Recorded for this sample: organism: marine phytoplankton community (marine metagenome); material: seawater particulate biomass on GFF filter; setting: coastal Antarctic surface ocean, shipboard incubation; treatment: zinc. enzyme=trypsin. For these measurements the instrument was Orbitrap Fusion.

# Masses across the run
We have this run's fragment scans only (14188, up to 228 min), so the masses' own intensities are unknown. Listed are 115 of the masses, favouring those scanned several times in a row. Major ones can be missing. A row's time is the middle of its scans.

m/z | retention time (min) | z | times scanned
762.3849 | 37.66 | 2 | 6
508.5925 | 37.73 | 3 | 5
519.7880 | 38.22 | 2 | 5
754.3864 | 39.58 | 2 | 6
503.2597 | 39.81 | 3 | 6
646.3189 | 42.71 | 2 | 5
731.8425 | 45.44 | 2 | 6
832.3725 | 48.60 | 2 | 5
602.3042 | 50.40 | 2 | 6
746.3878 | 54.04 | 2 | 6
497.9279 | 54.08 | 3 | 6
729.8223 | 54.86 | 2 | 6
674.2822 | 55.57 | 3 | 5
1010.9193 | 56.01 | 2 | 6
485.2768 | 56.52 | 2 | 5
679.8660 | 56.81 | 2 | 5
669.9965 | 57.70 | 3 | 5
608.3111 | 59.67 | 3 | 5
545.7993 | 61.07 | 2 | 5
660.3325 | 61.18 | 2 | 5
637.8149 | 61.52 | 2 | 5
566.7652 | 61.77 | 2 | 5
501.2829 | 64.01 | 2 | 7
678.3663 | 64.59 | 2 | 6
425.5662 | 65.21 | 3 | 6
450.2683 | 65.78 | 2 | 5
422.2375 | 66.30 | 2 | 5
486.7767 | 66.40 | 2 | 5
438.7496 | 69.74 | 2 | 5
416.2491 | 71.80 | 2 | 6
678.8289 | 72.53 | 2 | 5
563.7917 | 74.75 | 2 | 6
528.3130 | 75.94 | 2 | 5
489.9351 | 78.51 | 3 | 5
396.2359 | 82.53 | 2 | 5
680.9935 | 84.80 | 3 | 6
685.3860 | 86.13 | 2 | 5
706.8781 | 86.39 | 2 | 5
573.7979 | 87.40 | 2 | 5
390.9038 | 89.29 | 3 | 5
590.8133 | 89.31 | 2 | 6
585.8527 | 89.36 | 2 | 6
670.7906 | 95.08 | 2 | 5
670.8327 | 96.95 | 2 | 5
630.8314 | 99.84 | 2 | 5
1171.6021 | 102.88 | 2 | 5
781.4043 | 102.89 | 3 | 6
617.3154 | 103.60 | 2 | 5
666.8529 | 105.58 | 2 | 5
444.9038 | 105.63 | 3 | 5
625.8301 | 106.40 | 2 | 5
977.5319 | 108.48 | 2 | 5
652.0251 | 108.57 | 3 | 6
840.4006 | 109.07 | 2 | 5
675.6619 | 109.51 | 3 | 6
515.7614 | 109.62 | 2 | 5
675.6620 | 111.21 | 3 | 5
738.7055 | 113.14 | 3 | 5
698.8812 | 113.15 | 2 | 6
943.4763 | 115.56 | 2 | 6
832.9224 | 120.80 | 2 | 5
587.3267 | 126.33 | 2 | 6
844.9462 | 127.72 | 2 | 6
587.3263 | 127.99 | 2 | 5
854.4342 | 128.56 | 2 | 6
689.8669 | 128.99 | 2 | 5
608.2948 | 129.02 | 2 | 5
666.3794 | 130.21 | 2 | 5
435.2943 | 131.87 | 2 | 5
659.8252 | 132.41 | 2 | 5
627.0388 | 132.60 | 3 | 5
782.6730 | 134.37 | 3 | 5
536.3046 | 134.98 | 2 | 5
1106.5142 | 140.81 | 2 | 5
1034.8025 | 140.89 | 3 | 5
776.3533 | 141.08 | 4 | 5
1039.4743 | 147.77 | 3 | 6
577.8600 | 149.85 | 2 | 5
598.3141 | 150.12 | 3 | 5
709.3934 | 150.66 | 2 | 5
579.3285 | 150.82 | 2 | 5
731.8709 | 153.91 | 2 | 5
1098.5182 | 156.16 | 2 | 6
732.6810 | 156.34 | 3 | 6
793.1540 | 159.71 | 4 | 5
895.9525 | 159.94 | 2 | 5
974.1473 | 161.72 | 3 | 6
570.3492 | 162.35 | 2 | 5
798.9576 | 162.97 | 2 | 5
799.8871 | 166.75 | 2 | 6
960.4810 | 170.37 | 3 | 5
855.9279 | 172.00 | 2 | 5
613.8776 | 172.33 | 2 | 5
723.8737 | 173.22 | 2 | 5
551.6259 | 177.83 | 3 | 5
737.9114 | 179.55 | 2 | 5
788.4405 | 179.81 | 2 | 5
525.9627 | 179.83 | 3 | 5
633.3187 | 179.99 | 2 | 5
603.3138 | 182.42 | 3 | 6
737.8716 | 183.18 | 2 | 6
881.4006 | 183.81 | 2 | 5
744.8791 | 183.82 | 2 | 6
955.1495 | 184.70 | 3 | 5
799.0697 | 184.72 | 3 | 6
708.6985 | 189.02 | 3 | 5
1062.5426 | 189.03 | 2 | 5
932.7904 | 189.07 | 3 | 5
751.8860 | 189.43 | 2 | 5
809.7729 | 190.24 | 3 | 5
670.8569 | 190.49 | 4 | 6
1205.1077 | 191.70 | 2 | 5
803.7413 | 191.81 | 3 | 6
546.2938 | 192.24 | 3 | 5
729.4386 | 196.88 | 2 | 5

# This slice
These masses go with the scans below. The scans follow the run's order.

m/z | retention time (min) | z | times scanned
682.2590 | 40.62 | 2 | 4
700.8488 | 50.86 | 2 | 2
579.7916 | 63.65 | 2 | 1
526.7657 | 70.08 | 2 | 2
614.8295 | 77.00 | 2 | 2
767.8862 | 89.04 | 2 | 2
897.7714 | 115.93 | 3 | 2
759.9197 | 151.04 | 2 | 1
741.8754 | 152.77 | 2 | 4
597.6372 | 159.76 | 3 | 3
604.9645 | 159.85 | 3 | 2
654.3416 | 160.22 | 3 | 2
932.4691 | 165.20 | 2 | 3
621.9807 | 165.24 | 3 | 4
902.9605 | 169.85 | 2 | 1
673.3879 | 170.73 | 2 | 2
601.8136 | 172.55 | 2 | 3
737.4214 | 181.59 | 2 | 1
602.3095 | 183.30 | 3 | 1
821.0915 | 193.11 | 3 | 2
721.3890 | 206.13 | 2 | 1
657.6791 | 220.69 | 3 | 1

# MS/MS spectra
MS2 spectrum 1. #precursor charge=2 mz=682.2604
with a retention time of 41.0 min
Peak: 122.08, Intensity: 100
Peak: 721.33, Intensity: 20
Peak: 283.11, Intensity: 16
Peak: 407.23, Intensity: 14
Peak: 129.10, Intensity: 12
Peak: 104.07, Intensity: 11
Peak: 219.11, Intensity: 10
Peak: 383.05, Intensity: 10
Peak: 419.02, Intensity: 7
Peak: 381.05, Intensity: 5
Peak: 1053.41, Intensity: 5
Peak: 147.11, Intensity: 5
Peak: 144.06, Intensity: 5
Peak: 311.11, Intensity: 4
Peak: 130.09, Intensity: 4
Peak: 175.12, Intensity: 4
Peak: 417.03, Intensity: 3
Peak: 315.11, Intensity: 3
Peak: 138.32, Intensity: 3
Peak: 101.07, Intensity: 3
What it could be:
  M(+15.99)YDGC(+57.02)PGC(+57.02)PYK (90%)
Peak labels: 129.10: y(1)-H2O | 130.09: y(1)-NH3 | 147.11: y(1) | 283.11: a(2) | 311.11: b(2) | 315.11: internal GC(+57.02)P | 407.23: y(3) | 721.33: y(6) | 1053.41: y(9)

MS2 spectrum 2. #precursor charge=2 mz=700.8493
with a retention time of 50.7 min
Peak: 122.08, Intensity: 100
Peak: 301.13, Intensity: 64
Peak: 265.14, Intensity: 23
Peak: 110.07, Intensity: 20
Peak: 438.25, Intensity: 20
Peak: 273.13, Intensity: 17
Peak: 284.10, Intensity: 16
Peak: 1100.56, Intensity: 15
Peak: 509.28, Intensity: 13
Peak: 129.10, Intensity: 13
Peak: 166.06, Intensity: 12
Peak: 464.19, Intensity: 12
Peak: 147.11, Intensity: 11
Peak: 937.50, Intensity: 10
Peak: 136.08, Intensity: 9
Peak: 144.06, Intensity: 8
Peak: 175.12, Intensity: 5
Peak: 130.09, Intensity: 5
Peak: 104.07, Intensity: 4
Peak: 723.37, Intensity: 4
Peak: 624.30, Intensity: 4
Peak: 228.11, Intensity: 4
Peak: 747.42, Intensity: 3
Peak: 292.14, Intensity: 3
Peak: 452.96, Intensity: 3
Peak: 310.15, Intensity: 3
What it could be:
  YHYTIVDAPGHK (99%)
Peak labels: 110.07: imm(H) | 129.10: y(1)-H2O | 130.09: y(1)-NH3 | 136.08: imm(Y) | 147.11: y(1) | 273.13: a(2) | 301.13: b(2) | 438.25: y(4) | 464.19: b(3) | 509.28: y(5) | 624.30: y(6) | 723.37: y(7) | 937.50: y(9) | 1100.56: y(10)

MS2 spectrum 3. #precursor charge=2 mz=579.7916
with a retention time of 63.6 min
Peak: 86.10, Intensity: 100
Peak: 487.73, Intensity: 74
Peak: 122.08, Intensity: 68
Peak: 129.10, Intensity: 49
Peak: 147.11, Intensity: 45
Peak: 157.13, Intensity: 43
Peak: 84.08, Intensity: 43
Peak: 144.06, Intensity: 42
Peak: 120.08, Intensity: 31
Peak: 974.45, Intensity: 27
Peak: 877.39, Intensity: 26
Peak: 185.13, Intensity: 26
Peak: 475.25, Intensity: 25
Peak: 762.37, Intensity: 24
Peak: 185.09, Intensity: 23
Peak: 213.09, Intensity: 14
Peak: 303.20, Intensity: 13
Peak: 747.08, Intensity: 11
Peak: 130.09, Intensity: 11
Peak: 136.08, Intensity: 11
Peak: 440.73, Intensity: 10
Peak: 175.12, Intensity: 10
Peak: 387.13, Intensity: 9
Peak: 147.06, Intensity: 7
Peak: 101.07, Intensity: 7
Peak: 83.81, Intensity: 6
What it could be:
  LAPDC(+71.04)IGDGVK (75%)
Peak labels: 84.08: imm(K-NH3) | 86.10: imm(L/I) | 129.10: y(1)-H2O | 130.09: y(1)-NH3 | 147.11: y(1) | 157.13: a(2) | 185.09: internal PD-CO | 185.13: b(2) | 213.09: internal PD | 303.20: y(3) | 387.13: internal PDC(+71.04) | 475.25: y(5) | 487.73: y(9) 2+ | 762.37: y(7) | 877.39: y(8) | 974.45: y(9)

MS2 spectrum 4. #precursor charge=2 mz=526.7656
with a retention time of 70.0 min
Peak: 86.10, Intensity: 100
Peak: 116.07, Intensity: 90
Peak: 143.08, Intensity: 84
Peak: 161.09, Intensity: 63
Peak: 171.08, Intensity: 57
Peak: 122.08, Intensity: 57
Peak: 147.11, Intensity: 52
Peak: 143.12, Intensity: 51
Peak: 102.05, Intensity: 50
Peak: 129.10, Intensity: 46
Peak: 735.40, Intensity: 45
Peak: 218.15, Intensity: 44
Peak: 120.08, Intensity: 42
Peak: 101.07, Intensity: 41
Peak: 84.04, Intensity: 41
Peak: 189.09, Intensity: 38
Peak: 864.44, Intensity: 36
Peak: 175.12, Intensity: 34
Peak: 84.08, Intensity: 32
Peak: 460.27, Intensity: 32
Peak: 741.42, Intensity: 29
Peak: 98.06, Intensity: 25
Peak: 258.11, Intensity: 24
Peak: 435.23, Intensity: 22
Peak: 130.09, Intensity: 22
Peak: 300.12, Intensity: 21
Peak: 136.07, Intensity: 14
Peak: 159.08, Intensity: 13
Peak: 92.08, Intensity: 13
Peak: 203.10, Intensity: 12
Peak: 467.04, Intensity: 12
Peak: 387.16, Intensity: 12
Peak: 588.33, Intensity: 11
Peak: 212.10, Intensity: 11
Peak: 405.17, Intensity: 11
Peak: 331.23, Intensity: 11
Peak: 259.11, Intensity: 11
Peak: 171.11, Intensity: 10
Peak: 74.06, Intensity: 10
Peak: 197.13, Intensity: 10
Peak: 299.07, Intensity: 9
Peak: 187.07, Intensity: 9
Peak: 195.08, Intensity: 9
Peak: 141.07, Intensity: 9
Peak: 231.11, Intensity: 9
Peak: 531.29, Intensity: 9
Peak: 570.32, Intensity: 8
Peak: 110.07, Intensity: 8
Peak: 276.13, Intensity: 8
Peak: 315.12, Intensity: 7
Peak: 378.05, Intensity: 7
What it could be:
  STEFQELAK (99%)
Peak labels: 74.06: imm(T) | 84.04: imm(E-H2O) | 84.08: imm(K-NH3) | 86.10: imm(L/I) | 101.07: imm(Q) | 102.05: imm(E) | 120.08: imm(F) | 129.10: y(1)-H2O | 130.09: y(1)-NH3 | 147.11: y(1) | 161.09: a(2) | 171.08: b(2)-H2O | 189.09: b(2) | 218.15: y(2) | 258.11: internal QE | 276.13: internal FQ | 300.12: b(3)-H2O | 331.23: y(3) | 387.16: internal EFQ-H2O | 405.17: internal EFQ | 460.27: y(4) | 570.32: y(5)-H2O | 588.33: y(5) | 735.40: y(6) | 864.44: y(7)

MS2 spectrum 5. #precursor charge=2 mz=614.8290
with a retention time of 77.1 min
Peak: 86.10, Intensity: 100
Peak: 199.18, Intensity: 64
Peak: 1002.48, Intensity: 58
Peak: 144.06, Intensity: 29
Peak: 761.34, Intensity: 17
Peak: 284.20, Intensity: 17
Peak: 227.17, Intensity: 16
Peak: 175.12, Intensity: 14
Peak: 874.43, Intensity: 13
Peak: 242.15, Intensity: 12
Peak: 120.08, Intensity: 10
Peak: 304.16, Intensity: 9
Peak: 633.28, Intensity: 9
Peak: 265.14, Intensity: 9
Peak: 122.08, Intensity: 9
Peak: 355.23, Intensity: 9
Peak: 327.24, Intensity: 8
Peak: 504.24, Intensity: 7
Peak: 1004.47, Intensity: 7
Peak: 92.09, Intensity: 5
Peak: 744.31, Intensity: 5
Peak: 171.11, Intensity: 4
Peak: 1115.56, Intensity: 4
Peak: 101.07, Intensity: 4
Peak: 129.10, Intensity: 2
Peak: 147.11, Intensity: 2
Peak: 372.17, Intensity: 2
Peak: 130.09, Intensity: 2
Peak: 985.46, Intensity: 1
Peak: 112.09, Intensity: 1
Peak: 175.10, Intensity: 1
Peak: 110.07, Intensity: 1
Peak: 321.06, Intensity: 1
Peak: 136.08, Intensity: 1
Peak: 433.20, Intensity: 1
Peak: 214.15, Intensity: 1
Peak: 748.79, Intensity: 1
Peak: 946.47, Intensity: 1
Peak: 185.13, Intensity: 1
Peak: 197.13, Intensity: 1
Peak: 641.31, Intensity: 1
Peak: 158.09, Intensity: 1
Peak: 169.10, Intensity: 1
What it could be:
  IIGAIQEAEER (99%)
Peak labels: 86.10: imm(L/I) | 101.07: imm(Q) | 112.09: imm(R-NH3) | 158.09: y(1)-NH3 | 171.11: internal IG | 175.12: y(1) | 185.13: internal AI | 199.18: a(2) | 214.15: internal IQ-CO | 227.17: b(2) | 242.15: internal IQ | 284.20: b(3) | 304.16: y(2) | 327.24: a(4) | 355.23: b(4) | 372.17: y(6)-H2O 2+ | 433.20: y(3) | 504.24: y(4) | 633.28: y(5) | 744.31: y(6)-NH3 | 761.34: y(6) | 874.43: y(7) | 1002.48: y(9) | 1115.56: y(10)

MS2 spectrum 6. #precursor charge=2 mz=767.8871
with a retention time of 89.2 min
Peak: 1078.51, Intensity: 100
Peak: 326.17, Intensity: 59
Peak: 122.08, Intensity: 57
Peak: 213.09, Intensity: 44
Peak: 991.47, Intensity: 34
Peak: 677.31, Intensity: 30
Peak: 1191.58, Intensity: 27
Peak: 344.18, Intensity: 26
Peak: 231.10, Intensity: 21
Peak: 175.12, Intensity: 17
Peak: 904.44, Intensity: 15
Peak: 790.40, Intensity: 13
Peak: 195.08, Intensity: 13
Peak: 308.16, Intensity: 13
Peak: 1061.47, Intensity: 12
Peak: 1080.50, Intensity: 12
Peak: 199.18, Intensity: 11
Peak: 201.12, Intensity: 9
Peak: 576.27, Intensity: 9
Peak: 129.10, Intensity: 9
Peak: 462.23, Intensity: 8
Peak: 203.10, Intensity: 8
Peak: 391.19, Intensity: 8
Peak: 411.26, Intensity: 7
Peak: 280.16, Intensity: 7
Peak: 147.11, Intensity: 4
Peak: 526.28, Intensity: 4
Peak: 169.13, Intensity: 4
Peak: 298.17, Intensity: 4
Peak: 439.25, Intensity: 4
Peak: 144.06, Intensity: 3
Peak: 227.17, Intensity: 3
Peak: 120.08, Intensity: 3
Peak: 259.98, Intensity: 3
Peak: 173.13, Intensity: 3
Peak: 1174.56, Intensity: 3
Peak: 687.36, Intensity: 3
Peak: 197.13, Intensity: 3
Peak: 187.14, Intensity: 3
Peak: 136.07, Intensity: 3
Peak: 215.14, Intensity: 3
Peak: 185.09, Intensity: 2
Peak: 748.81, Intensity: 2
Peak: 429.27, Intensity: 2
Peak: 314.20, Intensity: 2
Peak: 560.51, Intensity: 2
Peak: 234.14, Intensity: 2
What it could be:
  ETLISSNLTNASER (99%)
Peak labels: 173.13: internal IS-CO | 175.12: y(1) | 187.14: internal TL-CO | 197.13: internal TL-H2O | 199.18: internal LI-CO | 201.12: internal IS | 203.10: a(2) | 213.09: b(2)-H2O | 215.14: internal TL | 227.17: internal LI | 231.10: b(2) | 314.20: internal LIS | 326.17: b(3)-H2O | 344.18: b(3) | 391.19: y(3) | 439.25: b(4)-H2O | 462.23: y(4) | 526.28: b(5)-H2O | 576.27: y(5) | 677.31: y(6) | 790.40: y(7) | 904.44: y(8) | 991.47: y(9) | 1061.47: y(10)-NH3 | 1078.51: y(10) | 1174.56: y(11)-NH3 | 1191.58: y(11)

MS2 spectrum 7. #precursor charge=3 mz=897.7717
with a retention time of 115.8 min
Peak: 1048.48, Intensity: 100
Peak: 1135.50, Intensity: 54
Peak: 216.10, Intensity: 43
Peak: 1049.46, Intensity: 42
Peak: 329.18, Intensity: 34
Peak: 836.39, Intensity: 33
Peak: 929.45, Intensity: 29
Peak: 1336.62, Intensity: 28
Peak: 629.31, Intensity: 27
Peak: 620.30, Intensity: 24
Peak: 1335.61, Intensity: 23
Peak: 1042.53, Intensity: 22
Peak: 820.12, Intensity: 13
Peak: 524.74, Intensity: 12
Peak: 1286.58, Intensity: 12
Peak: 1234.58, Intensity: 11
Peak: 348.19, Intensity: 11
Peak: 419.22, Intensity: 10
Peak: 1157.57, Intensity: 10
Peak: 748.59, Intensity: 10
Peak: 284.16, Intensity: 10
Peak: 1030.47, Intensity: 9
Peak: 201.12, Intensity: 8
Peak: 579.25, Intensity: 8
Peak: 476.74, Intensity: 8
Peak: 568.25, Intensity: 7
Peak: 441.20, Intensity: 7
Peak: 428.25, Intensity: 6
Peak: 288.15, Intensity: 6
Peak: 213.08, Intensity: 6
What it could be:
  TNLVGHSGYLNTVTVSPDGSLC(+57.02)ASGGK (99%)
Peak labels: 201.12: internal TV | 213.08: internal PD | 216.10: b(2) | 284.16: internal VSP | 288.15: internal TVS | 329.18: b(3) | 348.19: y(4) | 419.22: y(5) | 428.25: b(4) | 524.74: y(11) 2+ | 568.25: y(12) 2+ | 579.25: y(6) | 620.30: b(12)-H2O 2+ | 629.31: b(12) 2+ | 836.39: y(9) | 929.45: b(9) | 1030.47: y(11)-H2O | 1042.53: b(10) | 1048.48: y(11) | 1135.50: y(12) | 1234.58: y(13) | 1335.61: y(14) | 1336.62: y(14) 13C

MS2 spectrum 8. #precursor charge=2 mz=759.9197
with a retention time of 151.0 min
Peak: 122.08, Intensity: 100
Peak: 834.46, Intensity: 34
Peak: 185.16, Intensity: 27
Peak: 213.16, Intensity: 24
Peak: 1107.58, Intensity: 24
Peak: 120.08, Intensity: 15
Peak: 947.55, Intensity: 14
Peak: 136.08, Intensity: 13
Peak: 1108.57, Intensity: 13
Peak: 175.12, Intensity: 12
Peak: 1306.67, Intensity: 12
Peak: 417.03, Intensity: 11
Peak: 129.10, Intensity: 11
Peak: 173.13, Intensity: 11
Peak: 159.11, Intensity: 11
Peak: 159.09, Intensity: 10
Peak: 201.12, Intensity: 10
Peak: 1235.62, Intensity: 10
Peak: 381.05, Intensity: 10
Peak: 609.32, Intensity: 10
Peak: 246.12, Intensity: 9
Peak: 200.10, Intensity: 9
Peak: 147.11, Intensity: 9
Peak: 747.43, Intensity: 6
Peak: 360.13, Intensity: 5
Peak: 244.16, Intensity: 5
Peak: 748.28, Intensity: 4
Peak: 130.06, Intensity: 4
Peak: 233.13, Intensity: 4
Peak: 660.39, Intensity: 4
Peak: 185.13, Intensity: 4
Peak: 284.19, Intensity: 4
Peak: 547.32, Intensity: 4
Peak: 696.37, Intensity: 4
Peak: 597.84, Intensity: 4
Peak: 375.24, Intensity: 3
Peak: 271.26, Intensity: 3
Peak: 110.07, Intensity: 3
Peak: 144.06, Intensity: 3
What it could be:
  LVAQC(+57.02)ISSLTASLR (99%)
Peak labels: 175.12: y(1) | 185.16: a(2) | 213.16: b(2) | 284.19: b(3) | 360.13: internal AQC(+57.02) | 375.24: y(3) | 547.32: y(5) | 609.32: y(11)-H2O 2+ | 747.43: y(7) | 834.46: y(8) | 947.55: y(9) | 1107.58: y(10) | 1306.67: y(12)

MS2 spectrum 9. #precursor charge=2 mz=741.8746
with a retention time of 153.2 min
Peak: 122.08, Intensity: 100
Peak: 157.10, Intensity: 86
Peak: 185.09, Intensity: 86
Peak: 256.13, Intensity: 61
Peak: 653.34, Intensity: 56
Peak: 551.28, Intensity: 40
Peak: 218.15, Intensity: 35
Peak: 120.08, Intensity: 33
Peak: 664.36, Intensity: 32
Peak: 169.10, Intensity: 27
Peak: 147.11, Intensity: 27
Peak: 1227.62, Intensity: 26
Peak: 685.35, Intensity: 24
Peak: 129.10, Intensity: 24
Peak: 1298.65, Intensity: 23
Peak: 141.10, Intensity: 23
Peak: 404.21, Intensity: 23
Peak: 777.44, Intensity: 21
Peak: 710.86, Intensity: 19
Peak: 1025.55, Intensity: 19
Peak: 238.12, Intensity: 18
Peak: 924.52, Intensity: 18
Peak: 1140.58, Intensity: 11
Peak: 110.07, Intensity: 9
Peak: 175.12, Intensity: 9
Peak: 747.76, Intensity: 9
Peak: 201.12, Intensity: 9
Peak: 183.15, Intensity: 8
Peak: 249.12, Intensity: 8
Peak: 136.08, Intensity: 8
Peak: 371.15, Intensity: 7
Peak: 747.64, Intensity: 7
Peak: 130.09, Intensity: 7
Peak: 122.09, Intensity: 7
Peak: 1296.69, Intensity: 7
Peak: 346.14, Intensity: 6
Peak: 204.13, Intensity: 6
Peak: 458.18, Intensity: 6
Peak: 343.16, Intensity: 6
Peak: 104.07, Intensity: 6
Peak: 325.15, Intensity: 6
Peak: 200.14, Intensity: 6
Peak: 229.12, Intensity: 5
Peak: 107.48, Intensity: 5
What it could be:
  SPASDTFIIFGEAK (99%)
Peak labels: 120.08: imm(F) | 129.10: y(1)-H2O | 130.09: y(1)-NH3 | 141.10: internal PA-CO | 147.11: y(1) | 157.10: a(2) | 169.10: internal PA | 185.09: b(2) | 200.14: y(2)-H2O | 201.12: y(2)-NH3 | 218.15: y(2) | 238.12: b(3)-H2O | 249.12: internal TF | 256.13: b(3) | 325.15: b(4)-H2O | 343.16: b(4) | 371.15: internal PASD | 404.21: y(4) | 458.18: b(5) | 551.28: y(5) | 664.36: y(6) | 777.44: y(7) | 924.52: y(8) | 1025.55: y(9) | 1140.58: y(10) | 1227.62: y(11) | 1298.65: y(12)

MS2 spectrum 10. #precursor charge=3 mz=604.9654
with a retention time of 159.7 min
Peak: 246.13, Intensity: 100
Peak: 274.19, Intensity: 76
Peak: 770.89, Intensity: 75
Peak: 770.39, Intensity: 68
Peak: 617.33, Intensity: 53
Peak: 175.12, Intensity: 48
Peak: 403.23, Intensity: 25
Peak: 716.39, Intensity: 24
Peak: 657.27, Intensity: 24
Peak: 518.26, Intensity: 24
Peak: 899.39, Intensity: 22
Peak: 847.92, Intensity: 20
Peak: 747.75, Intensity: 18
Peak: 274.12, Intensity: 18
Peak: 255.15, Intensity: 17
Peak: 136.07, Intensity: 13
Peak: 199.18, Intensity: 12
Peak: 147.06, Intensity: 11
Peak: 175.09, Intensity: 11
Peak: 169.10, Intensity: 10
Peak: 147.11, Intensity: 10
What it could be:
  C(+57.02)LFVDLEPTVVDEVR + a sodium ion in place of a proton (+21.982 Da) (site open) (90%)
Peak labels: 175.12: y(1) | 246.13: a(2) | 274.12: b(2) | 274.19: y(2) | 403.23: y(3) | 518.26: y(4) | 617.33: y(5) | 657.27: b(5) | 716.39: y(6) | 770.39: y(13) 2+ | 770.89: y(13) 2+ 13C | 899.39: b(7)

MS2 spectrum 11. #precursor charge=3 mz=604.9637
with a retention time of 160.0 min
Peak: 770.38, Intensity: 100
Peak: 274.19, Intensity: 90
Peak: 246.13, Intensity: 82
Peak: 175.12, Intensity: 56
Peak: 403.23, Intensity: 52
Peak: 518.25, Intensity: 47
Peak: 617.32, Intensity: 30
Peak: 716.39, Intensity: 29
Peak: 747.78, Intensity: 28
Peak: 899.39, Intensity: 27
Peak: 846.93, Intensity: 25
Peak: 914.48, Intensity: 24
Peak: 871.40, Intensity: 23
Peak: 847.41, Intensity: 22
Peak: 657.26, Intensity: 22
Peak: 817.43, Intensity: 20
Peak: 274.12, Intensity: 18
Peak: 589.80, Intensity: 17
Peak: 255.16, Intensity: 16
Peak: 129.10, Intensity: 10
Same precursor as scan 10 and at about the same time. A modification may sit on another residue here, which would move the fragments between the two sites. Recurring here: scan 10's b(7), y(1), y(2), y(3), y(4), y(5), y(6) and y(13) 2+.
What it could be:
  C(+57.02)LFVDLEPTVVDEVR with a sodium ion in place of a proton (+21.982 Da) (unlocalised) (90%)
Peak labels: 175.12: y(1) | 246.13: a(2) | 274.12: b(2) | 274.19: y(2) | 403.23: y(3) | 518.25: y(4) | 589.80: y(10) 2+ | 617.32: y(5) | 716.39: y(6) | 770.38: y(13) 2+ | 817.43: y(7) | 871.40: a(7) | 899.39: b(7) | 914.48: y(8)

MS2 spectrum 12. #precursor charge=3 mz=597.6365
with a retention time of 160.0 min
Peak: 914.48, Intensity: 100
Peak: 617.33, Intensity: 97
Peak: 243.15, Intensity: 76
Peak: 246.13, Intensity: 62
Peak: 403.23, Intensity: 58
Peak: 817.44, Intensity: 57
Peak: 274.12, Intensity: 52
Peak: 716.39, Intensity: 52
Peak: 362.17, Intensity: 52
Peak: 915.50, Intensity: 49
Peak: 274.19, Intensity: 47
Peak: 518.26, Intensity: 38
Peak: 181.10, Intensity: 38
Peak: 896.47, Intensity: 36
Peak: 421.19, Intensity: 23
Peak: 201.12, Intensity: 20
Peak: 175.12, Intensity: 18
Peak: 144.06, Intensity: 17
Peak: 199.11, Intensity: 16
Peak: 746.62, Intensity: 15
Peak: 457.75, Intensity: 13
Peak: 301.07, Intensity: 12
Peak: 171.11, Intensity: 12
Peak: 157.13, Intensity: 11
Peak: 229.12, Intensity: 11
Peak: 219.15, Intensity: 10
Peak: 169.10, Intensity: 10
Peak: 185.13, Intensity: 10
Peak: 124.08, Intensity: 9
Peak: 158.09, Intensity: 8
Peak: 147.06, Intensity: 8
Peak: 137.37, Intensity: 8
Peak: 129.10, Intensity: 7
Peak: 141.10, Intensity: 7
Relative to scan 11, the neutral mass is about 21.98 Da lighter. Recurring here: scan 11's y(1), y(2), y(3), y(4), y(5), y(6), y(7) and y(8).
What it could be:
  C(+57.02)LFVDLEPTVVDEVR (99%)
Peak labels: 158.09: y(1)-NH3 | 171.11: internal PT-CO | 175.12: y(1) | 181.10: internal PT-H2O | 199.11: internal PT | 201.12: internal TV | 229.12: internal DL | 246.13: a(2) | 274.12: b(2) | 274.19: y(2) | 362.17: internal FVD | 403.23: y(3) | 421.19: b(3) | 457.75: y(8) 2+ | 518.26: y(4) | 617.33: y(5) | 716.39: y(6) | 817.44: y(7) | 896.47: y(8)-H2O | 914.48: y(8)

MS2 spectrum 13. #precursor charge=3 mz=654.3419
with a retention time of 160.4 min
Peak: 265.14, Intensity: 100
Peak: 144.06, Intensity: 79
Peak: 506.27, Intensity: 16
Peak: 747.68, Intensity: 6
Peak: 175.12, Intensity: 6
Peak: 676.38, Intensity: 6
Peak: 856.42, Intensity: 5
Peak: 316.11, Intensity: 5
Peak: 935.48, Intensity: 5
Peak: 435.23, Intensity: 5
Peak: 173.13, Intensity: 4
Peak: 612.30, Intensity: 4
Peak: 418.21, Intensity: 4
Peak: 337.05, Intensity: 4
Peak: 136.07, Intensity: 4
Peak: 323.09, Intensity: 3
What it could be:
  DPNATIIMLGTGTGIAP(+15.99)FR (40%)
Peak labels: 175.12: y(1) | 418.21: y(3)-NH3 | 435.23: y(3) | 506.27: y(4) | 612.30: b(6) | 676.38: y(6) | 856.42: b(8) | 935.48: y(9)

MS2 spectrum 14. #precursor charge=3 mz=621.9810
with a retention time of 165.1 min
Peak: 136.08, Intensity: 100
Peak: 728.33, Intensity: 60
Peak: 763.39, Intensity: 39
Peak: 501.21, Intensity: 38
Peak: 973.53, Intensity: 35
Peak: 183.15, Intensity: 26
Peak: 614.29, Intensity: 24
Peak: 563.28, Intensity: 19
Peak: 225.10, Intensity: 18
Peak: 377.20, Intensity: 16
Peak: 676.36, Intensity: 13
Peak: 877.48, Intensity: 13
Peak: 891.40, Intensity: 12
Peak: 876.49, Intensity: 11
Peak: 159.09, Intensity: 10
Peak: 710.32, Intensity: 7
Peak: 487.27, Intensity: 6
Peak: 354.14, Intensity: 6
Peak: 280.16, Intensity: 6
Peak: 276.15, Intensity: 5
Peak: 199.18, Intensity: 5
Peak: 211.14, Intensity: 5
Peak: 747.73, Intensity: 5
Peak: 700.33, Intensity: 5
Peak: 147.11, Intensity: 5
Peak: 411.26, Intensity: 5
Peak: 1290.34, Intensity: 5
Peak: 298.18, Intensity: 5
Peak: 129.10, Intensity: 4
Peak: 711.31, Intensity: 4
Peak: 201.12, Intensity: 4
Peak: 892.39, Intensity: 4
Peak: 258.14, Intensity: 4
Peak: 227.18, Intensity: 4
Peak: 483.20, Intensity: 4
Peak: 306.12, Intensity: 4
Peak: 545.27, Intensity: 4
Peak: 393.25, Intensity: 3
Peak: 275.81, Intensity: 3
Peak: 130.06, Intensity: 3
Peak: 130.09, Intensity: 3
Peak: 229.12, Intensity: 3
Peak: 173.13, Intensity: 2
What it could be:
  HSEFINYPISLWTEK (99%)
Peak labels: 129.10: y(1)-H2O | 130.09: y(1)-NH3 | 136.08: imm(Y) | 147.11: y(1) | 159.09: imm(W) | 173.13: internal IS-CO | 183.15: internal PI-CO | 201.12: internal IS | 211.14: internal PI | 225.10: b(2) | 258.14: y(2)-H2O | 276.15: y(2) | 280.16: internal PIS-H2O | 298.18: internal PIS | 354.14: b(3) | 377.20: y(3) | 411.26: internal PISL | 483.20: b(4)-H2O | 487.27: y(8) 2+ | 501.21: b(4) | 545.27: y(4)-H2O | 563.28: y(4) | 614.29: b(5) | 676.36: y(5) | 710.32: b(6)-H2O | 711.31: b(6)-NH3 | 728.33: b(6) | 763.39: y(6) | 876.49: y(7) | 891.40: b(7) | 973.53: y(8)

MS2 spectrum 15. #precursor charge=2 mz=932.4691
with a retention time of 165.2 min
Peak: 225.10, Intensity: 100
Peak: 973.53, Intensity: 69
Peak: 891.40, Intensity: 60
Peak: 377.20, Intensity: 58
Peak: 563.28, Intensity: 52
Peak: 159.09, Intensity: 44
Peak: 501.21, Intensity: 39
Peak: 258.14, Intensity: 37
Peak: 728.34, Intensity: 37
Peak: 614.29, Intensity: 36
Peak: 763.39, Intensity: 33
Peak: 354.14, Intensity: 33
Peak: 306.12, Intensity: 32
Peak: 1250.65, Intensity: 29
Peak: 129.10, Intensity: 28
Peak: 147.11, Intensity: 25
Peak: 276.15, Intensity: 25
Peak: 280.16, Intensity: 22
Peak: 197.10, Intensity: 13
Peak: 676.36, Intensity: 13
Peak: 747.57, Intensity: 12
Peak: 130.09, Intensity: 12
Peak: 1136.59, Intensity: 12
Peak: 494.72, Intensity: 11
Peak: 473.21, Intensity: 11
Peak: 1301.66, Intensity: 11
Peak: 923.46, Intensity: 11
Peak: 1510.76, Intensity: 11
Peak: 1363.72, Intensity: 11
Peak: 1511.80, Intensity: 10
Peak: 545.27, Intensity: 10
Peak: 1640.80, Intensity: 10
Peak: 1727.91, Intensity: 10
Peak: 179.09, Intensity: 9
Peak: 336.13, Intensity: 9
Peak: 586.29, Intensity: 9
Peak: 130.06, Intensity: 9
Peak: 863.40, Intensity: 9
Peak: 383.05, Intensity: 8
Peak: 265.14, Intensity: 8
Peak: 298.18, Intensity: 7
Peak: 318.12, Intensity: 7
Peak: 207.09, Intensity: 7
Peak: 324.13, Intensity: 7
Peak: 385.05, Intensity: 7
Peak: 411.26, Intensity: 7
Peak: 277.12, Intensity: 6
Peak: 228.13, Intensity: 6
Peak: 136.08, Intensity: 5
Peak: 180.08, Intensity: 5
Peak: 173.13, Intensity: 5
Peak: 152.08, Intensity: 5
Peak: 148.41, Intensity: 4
The same neutral mass as scan 14, at another charge and at about the same time. Recurring here: scan 14's b(7), y(1), y(2), y(3), y(4), y(5), y(6) and y(8).
What it could be:
  HSEFINYPISLWTEK (99%)
Peak labels: 129.10: y(1)-H2O | 130.09: y(1)-NH3 | 136.08: imm(Y) | 147.11: y(1) | 159.09: imm(W) | 197.10: a(2) | 207.09: b(2)-H2O | 225.10: b(2) | 228.13: internal IN | 258.14: y(2)-H2O | 276.15: y(2) | 277.12: internal EF | 280.16: internal PIS-H2O | 298.18: internal PIS | 336.13: b(3)-H2O | 354.14: b(3) | 377.20: y(3) | 411.26: internal PISL | 473.21: a(4) | 494.72: b(8) 2+ | 501.21: b(4) | 545.27: y(4)-H2O | 563.28: y(4) | 586.29: a(5) | 614.29: b(5) | 676.36: y(5) | 728.34: b(6) | 763.39: y(6) | 863.40: a(7) | 891.40: b(7) | 923.46: precursor-H2O 2+ | 973.53: y(8) | 1136.59: y(9) | 1250.65: y(10) | 1301.66: b(11) | 1363.72: y(11)

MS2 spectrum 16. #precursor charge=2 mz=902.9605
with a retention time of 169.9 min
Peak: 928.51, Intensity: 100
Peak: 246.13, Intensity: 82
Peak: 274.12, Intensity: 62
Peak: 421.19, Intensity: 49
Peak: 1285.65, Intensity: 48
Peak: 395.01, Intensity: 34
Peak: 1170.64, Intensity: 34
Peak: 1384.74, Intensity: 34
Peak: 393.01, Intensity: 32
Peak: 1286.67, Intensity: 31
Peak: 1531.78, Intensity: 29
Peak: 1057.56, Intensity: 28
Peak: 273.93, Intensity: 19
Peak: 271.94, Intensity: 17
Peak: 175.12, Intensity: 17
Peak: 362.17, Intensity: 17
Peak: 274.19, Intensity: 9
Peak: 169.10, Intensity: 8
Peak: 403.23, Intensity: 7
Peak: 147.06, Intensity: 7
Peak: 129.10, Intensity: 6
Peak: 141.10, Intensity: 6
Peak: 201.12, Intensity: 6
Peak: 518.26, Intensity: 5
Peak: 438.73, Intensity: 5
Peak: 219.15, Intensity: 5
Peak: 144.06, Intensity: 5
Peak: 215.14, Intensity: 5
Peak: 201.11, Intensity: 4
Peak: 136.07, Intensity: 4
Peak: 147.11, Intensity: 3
What it could be: unidentified

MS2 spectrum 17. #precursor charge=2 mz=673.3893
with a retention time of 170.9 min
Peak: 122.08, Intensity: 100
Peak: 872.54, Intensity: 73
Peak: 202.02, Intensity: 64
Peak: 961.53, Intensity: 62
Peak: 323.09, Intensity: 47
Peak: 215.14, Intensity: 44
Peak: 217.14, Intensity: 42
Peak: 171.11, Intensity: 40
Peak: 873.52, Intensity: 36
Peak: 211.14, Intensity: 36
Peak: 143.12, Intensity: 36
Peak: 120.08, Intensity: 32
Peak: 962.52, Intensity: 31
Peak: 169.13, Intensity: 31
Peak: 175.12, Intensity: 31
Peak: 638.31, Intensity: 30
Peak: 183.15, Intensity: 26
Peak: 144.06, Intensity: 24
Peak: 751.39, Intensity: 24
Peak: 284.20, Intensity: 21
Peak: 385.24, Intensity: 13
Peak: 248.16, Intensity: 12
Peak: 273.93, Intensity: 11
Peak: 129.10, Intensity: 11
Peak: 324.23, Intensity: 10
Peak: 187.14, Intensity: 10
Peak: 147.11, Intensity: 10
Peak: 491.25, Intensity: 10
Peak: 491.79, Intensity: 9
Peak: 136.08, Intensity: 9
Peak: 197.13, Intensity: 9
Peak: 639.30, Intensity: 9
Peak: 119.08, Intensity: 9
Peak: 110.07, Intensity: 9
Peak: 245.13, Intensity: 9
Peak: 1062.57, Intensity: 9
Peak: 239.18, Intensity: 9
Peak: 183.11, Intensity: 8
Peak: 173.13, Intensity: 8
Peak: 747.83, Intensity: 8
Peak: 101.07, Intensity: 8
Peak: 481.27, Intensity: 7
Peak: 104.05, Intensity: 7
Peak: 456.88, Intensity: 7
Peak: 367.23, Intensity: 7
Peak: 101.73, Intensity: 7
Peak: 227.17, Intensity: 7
What it could be:
  GLLTPIIFGADTK (99%)
Peak labels: 120.08: imm(F) | 129.10: y(1)-H2O | 143.12: a(2) | 147.11: y(1) | 171.11: b(2) | 248.16: y(2) | 284.20: b(3) | 324.23: internal PII | 367.23: b(4)-H2O | 385.24: b(4) | 481.27: y(9) 2+ | 491.25: y(5) | 638.31: y(6) | 751.39: y(7) | 961.53: y(9) | 1062.57: y(10)

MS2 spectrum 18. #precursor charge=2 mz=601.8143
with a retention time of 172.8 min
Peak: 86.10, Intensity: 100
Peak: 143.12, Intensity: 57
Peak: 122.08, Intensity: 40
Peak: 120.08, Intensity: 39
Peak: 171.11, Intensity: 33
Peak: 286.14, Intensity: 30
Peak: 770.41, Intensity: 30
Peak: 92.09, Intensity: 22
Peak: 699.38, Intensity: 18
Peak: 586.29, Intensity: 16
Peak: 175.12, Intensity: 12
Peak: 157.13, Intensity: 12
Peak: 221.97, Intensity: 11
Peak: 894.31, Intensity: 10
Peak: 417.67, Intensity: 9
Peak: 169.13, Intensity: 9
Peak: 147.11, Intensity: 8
What it could be:
  GLDFAITYFR (99%)
Peak labels: 86.10: imm(L/I) | 120.08: imm(F) | 143.12: a(2) | 171.11: b(2) | 175.12: y(1) | 286.14: b(3) | 586.29: y(4) | 699.38: y(5) | 770.41: y(6)

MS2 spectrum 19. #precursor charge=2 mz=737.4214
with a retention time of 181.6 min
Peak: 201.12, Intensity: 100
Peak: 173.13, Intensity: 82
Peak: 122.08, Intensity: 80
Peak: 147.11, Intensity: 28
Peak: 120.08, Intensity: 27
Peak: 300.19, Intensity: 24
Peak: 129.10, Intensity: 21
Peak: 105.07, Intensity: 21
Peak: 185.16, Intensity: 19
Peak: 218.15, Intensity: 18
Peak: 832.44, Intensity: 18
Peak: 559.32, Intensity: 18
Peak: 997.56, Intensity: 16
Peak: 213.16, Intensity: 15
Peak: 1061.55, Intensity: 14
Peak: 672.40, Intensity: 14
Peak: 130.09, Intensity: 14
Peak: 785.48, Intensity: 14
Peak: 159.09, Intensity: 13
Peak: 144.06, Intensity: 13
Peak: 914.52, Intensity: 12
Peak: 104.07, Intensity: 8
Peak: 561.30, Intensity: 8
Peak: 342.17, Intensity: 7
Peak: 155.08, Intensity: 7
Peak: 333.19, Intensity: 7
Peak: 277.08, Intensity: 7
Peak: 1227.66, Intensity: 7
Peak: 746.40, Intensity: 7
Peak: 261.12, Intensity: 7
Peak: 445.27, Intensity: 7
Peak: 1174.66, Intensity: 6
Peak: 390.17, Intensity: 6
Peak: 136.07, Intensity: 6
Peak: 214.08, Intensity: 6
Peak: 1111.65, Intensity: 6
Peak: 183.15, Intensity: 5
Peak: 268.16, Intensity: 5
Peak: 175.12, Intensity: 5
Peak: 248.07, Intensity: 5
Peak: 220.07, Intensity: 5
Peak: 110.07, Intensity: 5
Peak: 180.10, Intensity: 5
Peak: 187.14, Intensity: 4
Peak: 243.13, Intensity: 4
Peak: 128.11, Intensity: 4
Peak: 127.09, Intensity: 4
What it could be:
  TVVIM(+15.99)ELINNIAK (99%)
Peak labels: 129.10: y(1)-H2O | 130.09: y(1)-NH3 | 147.11: y(1) | 173.13: a(2) | 185.16: internal VI-CO | 201.12: b(2) | 213.16: internal VI | 218.15: y(2) | 243.13: internal EL | 261.12: internal IM(+15.99) | 277.08: internal M(+15.99)E | 300.19: b(3) | 342.17: internal INN | 390.17: internal IM(+15.99)E | 445.27: y(4) | 559.32: y(5) | 672.40: y(6) | 785.48: y(7) | 914.52: y(8) | 997.56: y(9)-CH4SO | 1061.55: y(9)

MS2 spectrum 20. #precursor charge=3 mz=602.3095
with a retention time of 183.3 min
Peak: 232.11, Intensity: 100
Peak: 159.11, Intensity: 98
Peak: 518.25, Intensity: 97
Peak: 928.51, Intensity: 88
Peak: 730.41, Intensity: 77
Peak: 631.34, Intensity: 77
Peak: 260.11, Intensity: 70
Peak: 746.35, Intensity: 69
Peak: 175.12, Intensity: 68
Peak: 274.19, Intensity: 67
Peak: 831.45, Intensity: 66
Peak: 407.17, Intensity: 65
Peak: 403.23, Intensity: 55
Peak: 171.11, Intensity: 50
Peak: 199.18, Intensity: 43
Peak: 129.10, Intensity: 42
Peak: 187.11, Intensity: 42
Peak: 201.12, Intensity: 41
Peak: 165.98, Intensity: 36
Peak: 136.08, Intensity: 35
What it could be:
  C(+57.02)VFLDLEPTVIDEVR (99%)
Peak labels: 175.12: y(1) | 201.12: internal TV | 232.11: a(2) | 260.11: b(2) | 274.19: y(2) | 403.23: y(3) | 407.17: b(3) | 518.25: y(4) | 631.34: y(5) | 730.41: y(6) | 831.45: y(7) | 928.51: y(8)

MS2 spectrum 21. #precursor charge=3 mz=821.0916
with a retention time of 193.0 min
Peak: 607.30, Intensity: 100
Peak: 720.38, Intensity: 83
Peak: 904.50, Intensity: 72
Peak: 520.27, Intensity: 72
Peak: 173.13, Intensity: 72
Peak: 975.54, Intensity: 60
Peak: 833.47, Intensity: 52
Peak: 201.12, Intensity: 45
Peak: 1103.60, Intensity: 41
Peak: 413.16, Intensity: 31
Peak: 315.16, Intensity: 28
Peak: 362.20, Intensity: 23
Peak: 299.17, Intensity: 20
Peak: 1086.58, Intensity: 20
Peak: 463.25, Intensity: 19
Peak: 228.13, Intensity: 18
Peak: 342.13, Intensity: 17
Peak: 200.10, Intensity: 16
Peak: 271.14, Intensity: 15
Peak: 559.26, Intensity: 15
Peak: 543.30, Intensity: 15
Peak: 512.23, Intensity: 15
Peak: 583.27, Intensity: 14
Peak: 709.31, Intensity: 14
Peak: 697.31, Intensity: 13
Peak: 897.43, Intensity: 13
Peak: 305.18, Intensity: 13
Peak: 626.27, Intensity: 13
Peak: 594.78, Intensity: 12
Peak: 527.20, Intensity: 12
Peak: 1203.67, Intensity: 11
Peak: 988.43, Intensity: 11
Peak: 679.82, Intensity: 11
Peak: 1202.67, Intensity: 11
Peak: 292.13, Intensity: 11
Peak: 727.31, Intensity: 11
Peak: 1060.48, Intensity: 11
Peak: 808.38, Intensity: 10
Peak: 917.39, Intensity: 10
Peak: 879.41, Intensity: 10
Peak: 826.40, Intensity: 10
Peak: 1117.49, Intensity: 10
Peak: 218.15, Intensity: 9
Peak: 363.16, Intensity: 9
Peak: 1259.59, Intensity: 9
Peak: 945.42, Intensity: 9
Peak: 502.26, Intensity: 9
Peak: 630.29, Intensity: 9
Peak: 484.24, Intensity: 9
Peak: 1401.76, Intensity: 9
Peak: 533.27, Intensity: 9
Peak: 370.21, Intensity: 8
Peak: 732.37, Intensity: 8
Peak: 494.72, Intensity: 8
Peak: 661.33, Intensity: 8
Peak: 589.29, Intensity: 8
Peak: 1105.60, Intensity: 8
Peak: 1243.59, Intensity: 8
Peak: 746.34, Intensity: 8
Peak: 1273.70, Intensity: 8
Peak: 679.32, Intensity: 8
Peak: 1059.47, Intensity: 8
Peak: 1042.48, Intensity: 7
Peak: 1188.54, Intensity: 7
What it could be:
  SINPDEAVAYGAAVQAAILSGTGSAK (99%)
Peak labels: 173.13: a(2) | 200.10: internal QA | 201.12: b(2) | 218.15: y(2) | 228.13: internal IN | 271.14: internal QAA | 292.13: internal AYG | 299.17: internal AVQ | 305.18: y(3) | 315.16: b(3) | 342.13: internal PDE | 362.20: y(4) | 363.16: internal AYGA | 370.21: internal AAVQ | 413.16: internal PDEA | 463.25: y(5) | 502.26: y(6)-H2O | 512.23: internal PDEAV | 520.27: y(6) | 543.30: y(12)-H2O 2+ | 583.27: internal PDEAVA | 589.29: y(7)-H2O | 607.30: y(7) | 709.31: b(7)-H2O | 720.38: y(8) | 727.31: b(7) | 808.38: b(8)-H2O | 826.40: b(8) | 833.47: y(9) | 879.41: b(9)-H2O | 897.43: b(9) | 904.50: y(10) | 975.54: y(11) | 1042.48: b(10)-H2O | 1060.48: b(10) | 1086.58: y(12)-NH3 | 1103.60: y(12) | 1188.54: b(12) | 1202.67: y(13) | 1203.67: y(13) 13C | 1259.59: b(13) | 1273.70: y(14) | 1401.76: y(16)

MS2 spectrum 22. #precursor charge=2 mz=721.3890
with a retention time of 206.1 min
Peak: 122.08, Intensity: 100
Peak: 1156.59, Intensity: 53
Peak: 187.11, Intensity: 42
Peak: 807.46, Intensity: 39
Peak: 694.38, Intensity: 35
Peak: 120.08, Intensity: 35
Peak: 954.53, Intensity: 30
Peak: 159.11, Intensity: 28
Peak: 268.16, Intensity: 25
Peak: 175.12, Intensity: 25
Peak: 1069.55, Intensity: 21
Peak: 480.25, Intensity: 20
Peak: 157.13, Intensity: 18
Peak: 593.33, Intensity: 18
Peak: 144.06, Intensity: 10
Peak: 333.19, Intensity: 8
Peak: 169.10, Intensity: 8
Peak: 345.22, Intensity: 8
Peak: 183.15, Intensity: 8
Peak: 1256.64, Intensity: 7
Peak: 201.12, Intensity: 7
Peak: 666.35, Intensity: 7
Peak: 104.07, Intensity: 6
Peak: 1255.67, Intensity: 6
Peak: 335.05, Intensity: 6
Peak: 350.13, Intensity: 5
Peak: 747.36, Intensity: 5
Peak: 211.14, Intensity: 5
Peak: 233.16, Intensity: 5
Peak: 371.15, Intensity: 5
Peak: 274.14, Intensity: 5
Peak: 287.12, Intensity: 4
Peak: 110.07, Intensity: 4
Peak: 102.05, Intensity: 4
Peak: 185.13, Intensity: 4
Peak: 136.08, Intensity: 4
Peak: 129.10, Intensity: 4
What it could be:
  VSVSDFLTLFSAR (99%)
Peak labels: 120.08: imm(F) | 159.11: a(2) | 169.10: b(2)-H2O | 175.12: y(1) | 187.11: b(2) | 268.16: b(3)-H2O | 274.14: internal SVS | 333.19: y(3) | 350.13: internal SDF | 480.25: y(4) | 593.33: y(5) | 694.38: y(6) | 807.46: y(7) | 954.53: y(8) | 1069.55: y(9) | 1156.59: y(10) | 1255.67: y(11)

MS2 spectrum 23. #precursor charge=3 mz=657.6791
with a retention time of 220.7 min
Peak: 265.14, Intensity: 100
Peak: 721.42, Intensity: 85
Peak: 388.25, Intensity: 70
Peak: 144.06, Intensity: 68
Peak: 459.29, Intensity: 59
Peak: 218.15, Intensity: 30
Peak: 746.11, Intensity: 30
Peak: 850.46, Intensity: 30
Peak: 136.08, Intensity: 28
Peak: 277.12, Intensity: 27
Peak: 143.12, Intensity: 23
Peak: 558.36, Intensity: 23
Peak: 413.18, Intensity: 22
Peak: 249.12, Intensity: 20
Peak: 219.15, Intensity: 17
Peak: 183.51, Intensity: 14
What it could be:
  GLQNFVESVFEYVAGIAK (90%)
Peak labels: 136.08: imm(Y) | 143.12: a(2) | 218.15: y(2) | 249.12: internal FE-CO | 277.12: internal FE | 388.25: y(4) | 459.29: y(5) | 558.36: y(6) | 721.42: y(7) | 850.46: y(8)

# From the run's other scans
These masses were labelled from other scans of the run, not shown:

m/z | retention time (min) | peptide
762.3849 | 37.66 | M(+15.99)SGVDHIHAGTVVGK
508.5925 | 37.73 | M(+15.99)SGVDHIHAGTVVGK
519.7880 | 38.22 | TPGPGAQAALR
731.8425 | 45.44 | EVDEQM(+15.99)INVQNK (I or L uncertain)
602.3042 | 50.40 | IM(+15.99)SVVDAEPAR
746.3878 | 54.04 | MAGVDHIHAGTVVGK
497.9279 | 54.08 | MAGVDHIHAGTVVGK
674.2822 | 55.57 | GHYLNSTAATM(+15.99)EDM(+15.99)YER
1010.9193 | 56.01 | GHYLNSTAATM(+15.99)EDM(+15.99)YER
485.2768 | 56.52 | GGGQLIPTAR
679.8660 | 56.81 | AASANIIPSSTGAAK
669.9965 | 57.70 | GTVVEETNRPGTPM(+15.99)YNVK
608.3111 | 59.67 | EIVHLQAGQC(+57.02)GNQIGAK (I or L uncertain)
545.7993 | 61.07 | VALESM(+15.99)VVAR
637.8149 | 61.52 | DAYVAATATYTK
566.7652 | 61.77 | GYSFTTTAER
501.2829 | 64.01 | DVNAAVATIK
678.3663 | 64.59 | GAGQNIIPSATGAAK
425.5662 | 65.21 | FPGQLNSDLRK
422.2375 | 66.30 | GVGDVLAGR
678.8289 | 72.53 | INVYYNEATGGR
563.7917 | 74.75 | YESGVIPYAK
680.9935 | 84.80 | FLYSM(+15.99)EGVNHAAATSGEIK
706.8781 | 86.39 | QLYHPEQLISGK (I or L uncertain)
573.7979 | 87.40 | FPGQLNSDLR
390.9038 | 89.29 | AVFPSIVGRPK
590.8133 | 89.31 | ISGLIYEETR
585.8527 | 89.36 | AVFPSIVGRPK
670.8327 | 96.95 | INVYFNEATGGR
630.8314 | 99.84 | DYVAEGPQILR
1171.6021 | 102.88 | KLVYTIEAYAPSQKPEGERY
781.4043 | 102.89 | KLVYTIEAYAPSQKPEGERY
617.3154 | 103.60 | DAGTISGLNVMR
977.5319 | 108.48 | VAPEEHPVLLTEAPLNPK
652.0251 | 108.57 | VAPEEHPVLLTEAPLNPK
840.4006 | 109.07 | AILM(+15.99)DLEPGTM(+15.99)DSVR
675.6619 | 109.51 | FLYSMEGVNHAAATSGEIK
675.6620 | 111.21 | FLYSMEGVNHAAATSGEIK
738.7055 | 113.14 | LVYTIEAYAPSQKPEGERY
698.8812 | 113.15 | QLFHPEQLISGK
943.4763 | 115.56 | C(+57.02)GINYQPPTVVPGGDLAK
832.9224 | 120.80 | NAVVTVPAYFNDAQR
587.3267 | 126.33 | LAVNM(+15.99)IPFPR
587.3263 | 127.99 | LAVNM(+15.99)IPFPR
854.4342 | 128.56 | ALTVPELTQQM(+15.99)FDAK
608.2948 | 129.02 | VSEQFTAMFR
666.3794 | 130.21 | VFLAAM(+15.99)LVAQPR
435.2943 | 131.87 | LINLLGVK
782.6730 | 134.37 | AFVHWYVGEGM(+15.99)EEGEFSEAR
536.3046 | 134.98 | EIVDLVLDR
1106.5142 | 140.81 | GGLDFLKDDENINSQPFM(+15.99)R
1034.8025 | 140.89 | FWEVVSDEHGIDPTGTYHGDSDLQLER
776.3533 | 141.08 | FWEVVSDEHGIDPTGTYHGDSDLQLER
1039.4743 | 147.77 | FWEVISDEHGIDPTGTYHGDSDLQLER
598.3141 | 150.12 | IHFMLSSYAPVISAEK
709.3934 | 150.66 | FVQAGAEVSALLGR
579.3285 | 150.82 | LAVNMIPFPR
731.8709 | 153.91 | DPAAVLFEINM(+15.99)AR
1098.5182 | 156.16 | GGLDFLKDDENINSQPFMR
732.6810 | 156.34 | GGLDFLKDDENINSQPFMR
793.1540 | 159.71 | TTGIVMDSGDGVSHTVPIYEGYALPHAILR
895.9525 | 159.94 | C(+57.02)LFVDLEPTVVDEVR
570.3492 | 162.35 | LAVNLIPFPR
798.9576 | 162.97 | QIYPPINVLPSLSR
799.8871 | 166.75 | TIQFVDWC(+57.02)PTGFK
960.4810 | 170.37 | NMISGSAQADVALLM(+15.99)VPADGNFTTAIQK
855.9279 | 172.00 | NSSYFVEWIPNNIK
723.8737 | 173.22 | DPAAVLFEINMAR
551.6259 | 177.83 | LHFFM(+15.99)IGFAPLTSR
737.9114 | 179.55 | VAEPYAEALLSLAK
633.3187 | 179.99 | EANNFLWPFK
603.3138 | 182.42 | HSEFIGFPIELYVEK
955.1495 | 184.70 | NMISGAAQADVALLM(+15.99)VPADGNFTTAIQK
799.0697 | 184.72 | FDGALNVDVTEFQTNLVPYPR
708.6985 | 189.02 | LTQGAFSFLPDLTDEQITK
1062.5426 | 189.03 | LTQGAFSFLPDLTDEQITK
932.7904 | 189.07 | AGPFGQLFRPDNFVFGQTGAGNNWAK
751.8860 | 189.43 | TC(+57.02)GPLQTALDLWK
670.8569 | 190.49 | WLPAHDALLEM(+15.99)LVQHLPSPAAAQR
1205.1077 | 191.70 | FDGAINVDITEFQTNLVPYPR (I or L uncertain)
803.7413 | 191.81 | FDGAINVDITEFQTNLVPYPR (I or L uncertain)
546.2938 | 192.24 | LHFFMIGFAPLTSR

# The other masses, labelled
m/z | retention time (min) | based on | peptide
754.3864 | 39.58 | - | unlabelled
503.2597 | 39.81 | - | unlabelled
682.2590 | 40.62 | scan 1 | M(+15.99)YDGC(+57.02)PGC(+57.02)PYK
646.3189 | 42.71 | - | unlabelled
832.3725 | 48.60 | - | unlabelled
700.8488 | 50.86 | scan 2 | YHYTIVDAPGHK
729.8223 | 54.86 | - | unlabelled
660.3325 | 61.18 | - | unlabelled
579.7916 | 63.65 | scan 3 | LAPDC(+71.04)IGDGVK (uncertain)
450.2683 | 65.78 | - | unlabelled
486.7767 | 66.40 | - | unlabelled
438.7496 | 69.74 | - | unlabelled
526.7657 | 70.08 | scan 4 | STEFQELAK
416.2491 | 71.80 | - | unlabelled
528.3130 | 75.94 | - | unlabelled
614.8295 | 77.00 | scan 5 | IIGAIQEAEER
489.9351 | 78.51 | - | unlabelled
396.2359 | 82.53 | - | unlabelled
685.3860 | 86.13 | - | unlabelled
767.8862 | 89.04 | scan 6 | ETLISSNLTNASER
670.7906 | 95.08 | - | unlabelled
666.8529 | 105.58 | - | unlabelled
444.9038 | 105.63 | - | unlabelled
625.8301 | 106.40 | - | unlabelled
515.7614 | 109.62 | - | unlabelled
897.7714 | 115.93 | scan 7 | TNLVGHSGYLNTVTVSPDGSLC(+57.02)ASGGK
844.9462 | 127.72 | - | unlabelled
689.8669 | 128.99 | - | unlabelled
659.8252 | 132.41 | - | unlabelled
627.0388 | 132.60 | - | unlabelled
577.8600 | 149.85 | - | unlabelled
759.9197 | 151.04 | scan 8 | LVAQC(+57.02)ISSLTASLR
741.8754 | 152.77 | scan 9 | SPASDTFIIFGEAK
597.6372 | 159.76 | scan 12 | C(+57.02)LFVDLEPTVVDEVR
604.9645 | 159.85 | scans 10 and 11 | C(+57.02)LFVDLEPTVVDEVR and a sodium ion in place of a proton (+21.982 Da), position not fixed by the fragments
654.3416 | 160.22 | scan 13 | DPNATIIMLGTGTGIAP(+15.99)FR (only a guess)
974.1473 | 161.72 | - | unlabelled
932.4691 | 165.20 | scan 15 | HSEFINYPISLWTEK
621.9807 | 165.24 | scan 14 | HSEFINYPISLWTEK
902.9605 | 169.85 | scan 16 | unlabelled
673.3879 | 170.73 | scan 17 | GLLTPIIFGADTK
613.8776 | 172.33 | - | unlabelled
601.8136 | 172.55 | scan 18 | GLDFAITYFR
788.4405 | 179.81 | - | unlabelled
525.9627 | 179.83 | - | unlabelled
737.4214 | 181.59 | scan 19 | TVVIM(+15.99)ELINNIAK
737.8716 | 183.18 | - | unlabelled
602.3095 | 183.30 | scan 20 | C(+57.02)VFLDLEPTVIDEVR
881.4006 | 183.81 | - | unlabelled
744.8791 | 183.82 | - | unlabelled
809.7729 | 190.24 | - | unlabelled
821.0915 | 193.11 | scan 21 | SINPDEAVAYGAAVQAAILSGTGSAK
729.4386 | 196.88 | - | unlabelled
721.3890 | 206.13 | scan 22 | VSVSDFLTLFSAR
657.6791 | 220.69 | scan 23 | GLQNFVESVFEYVAGIAK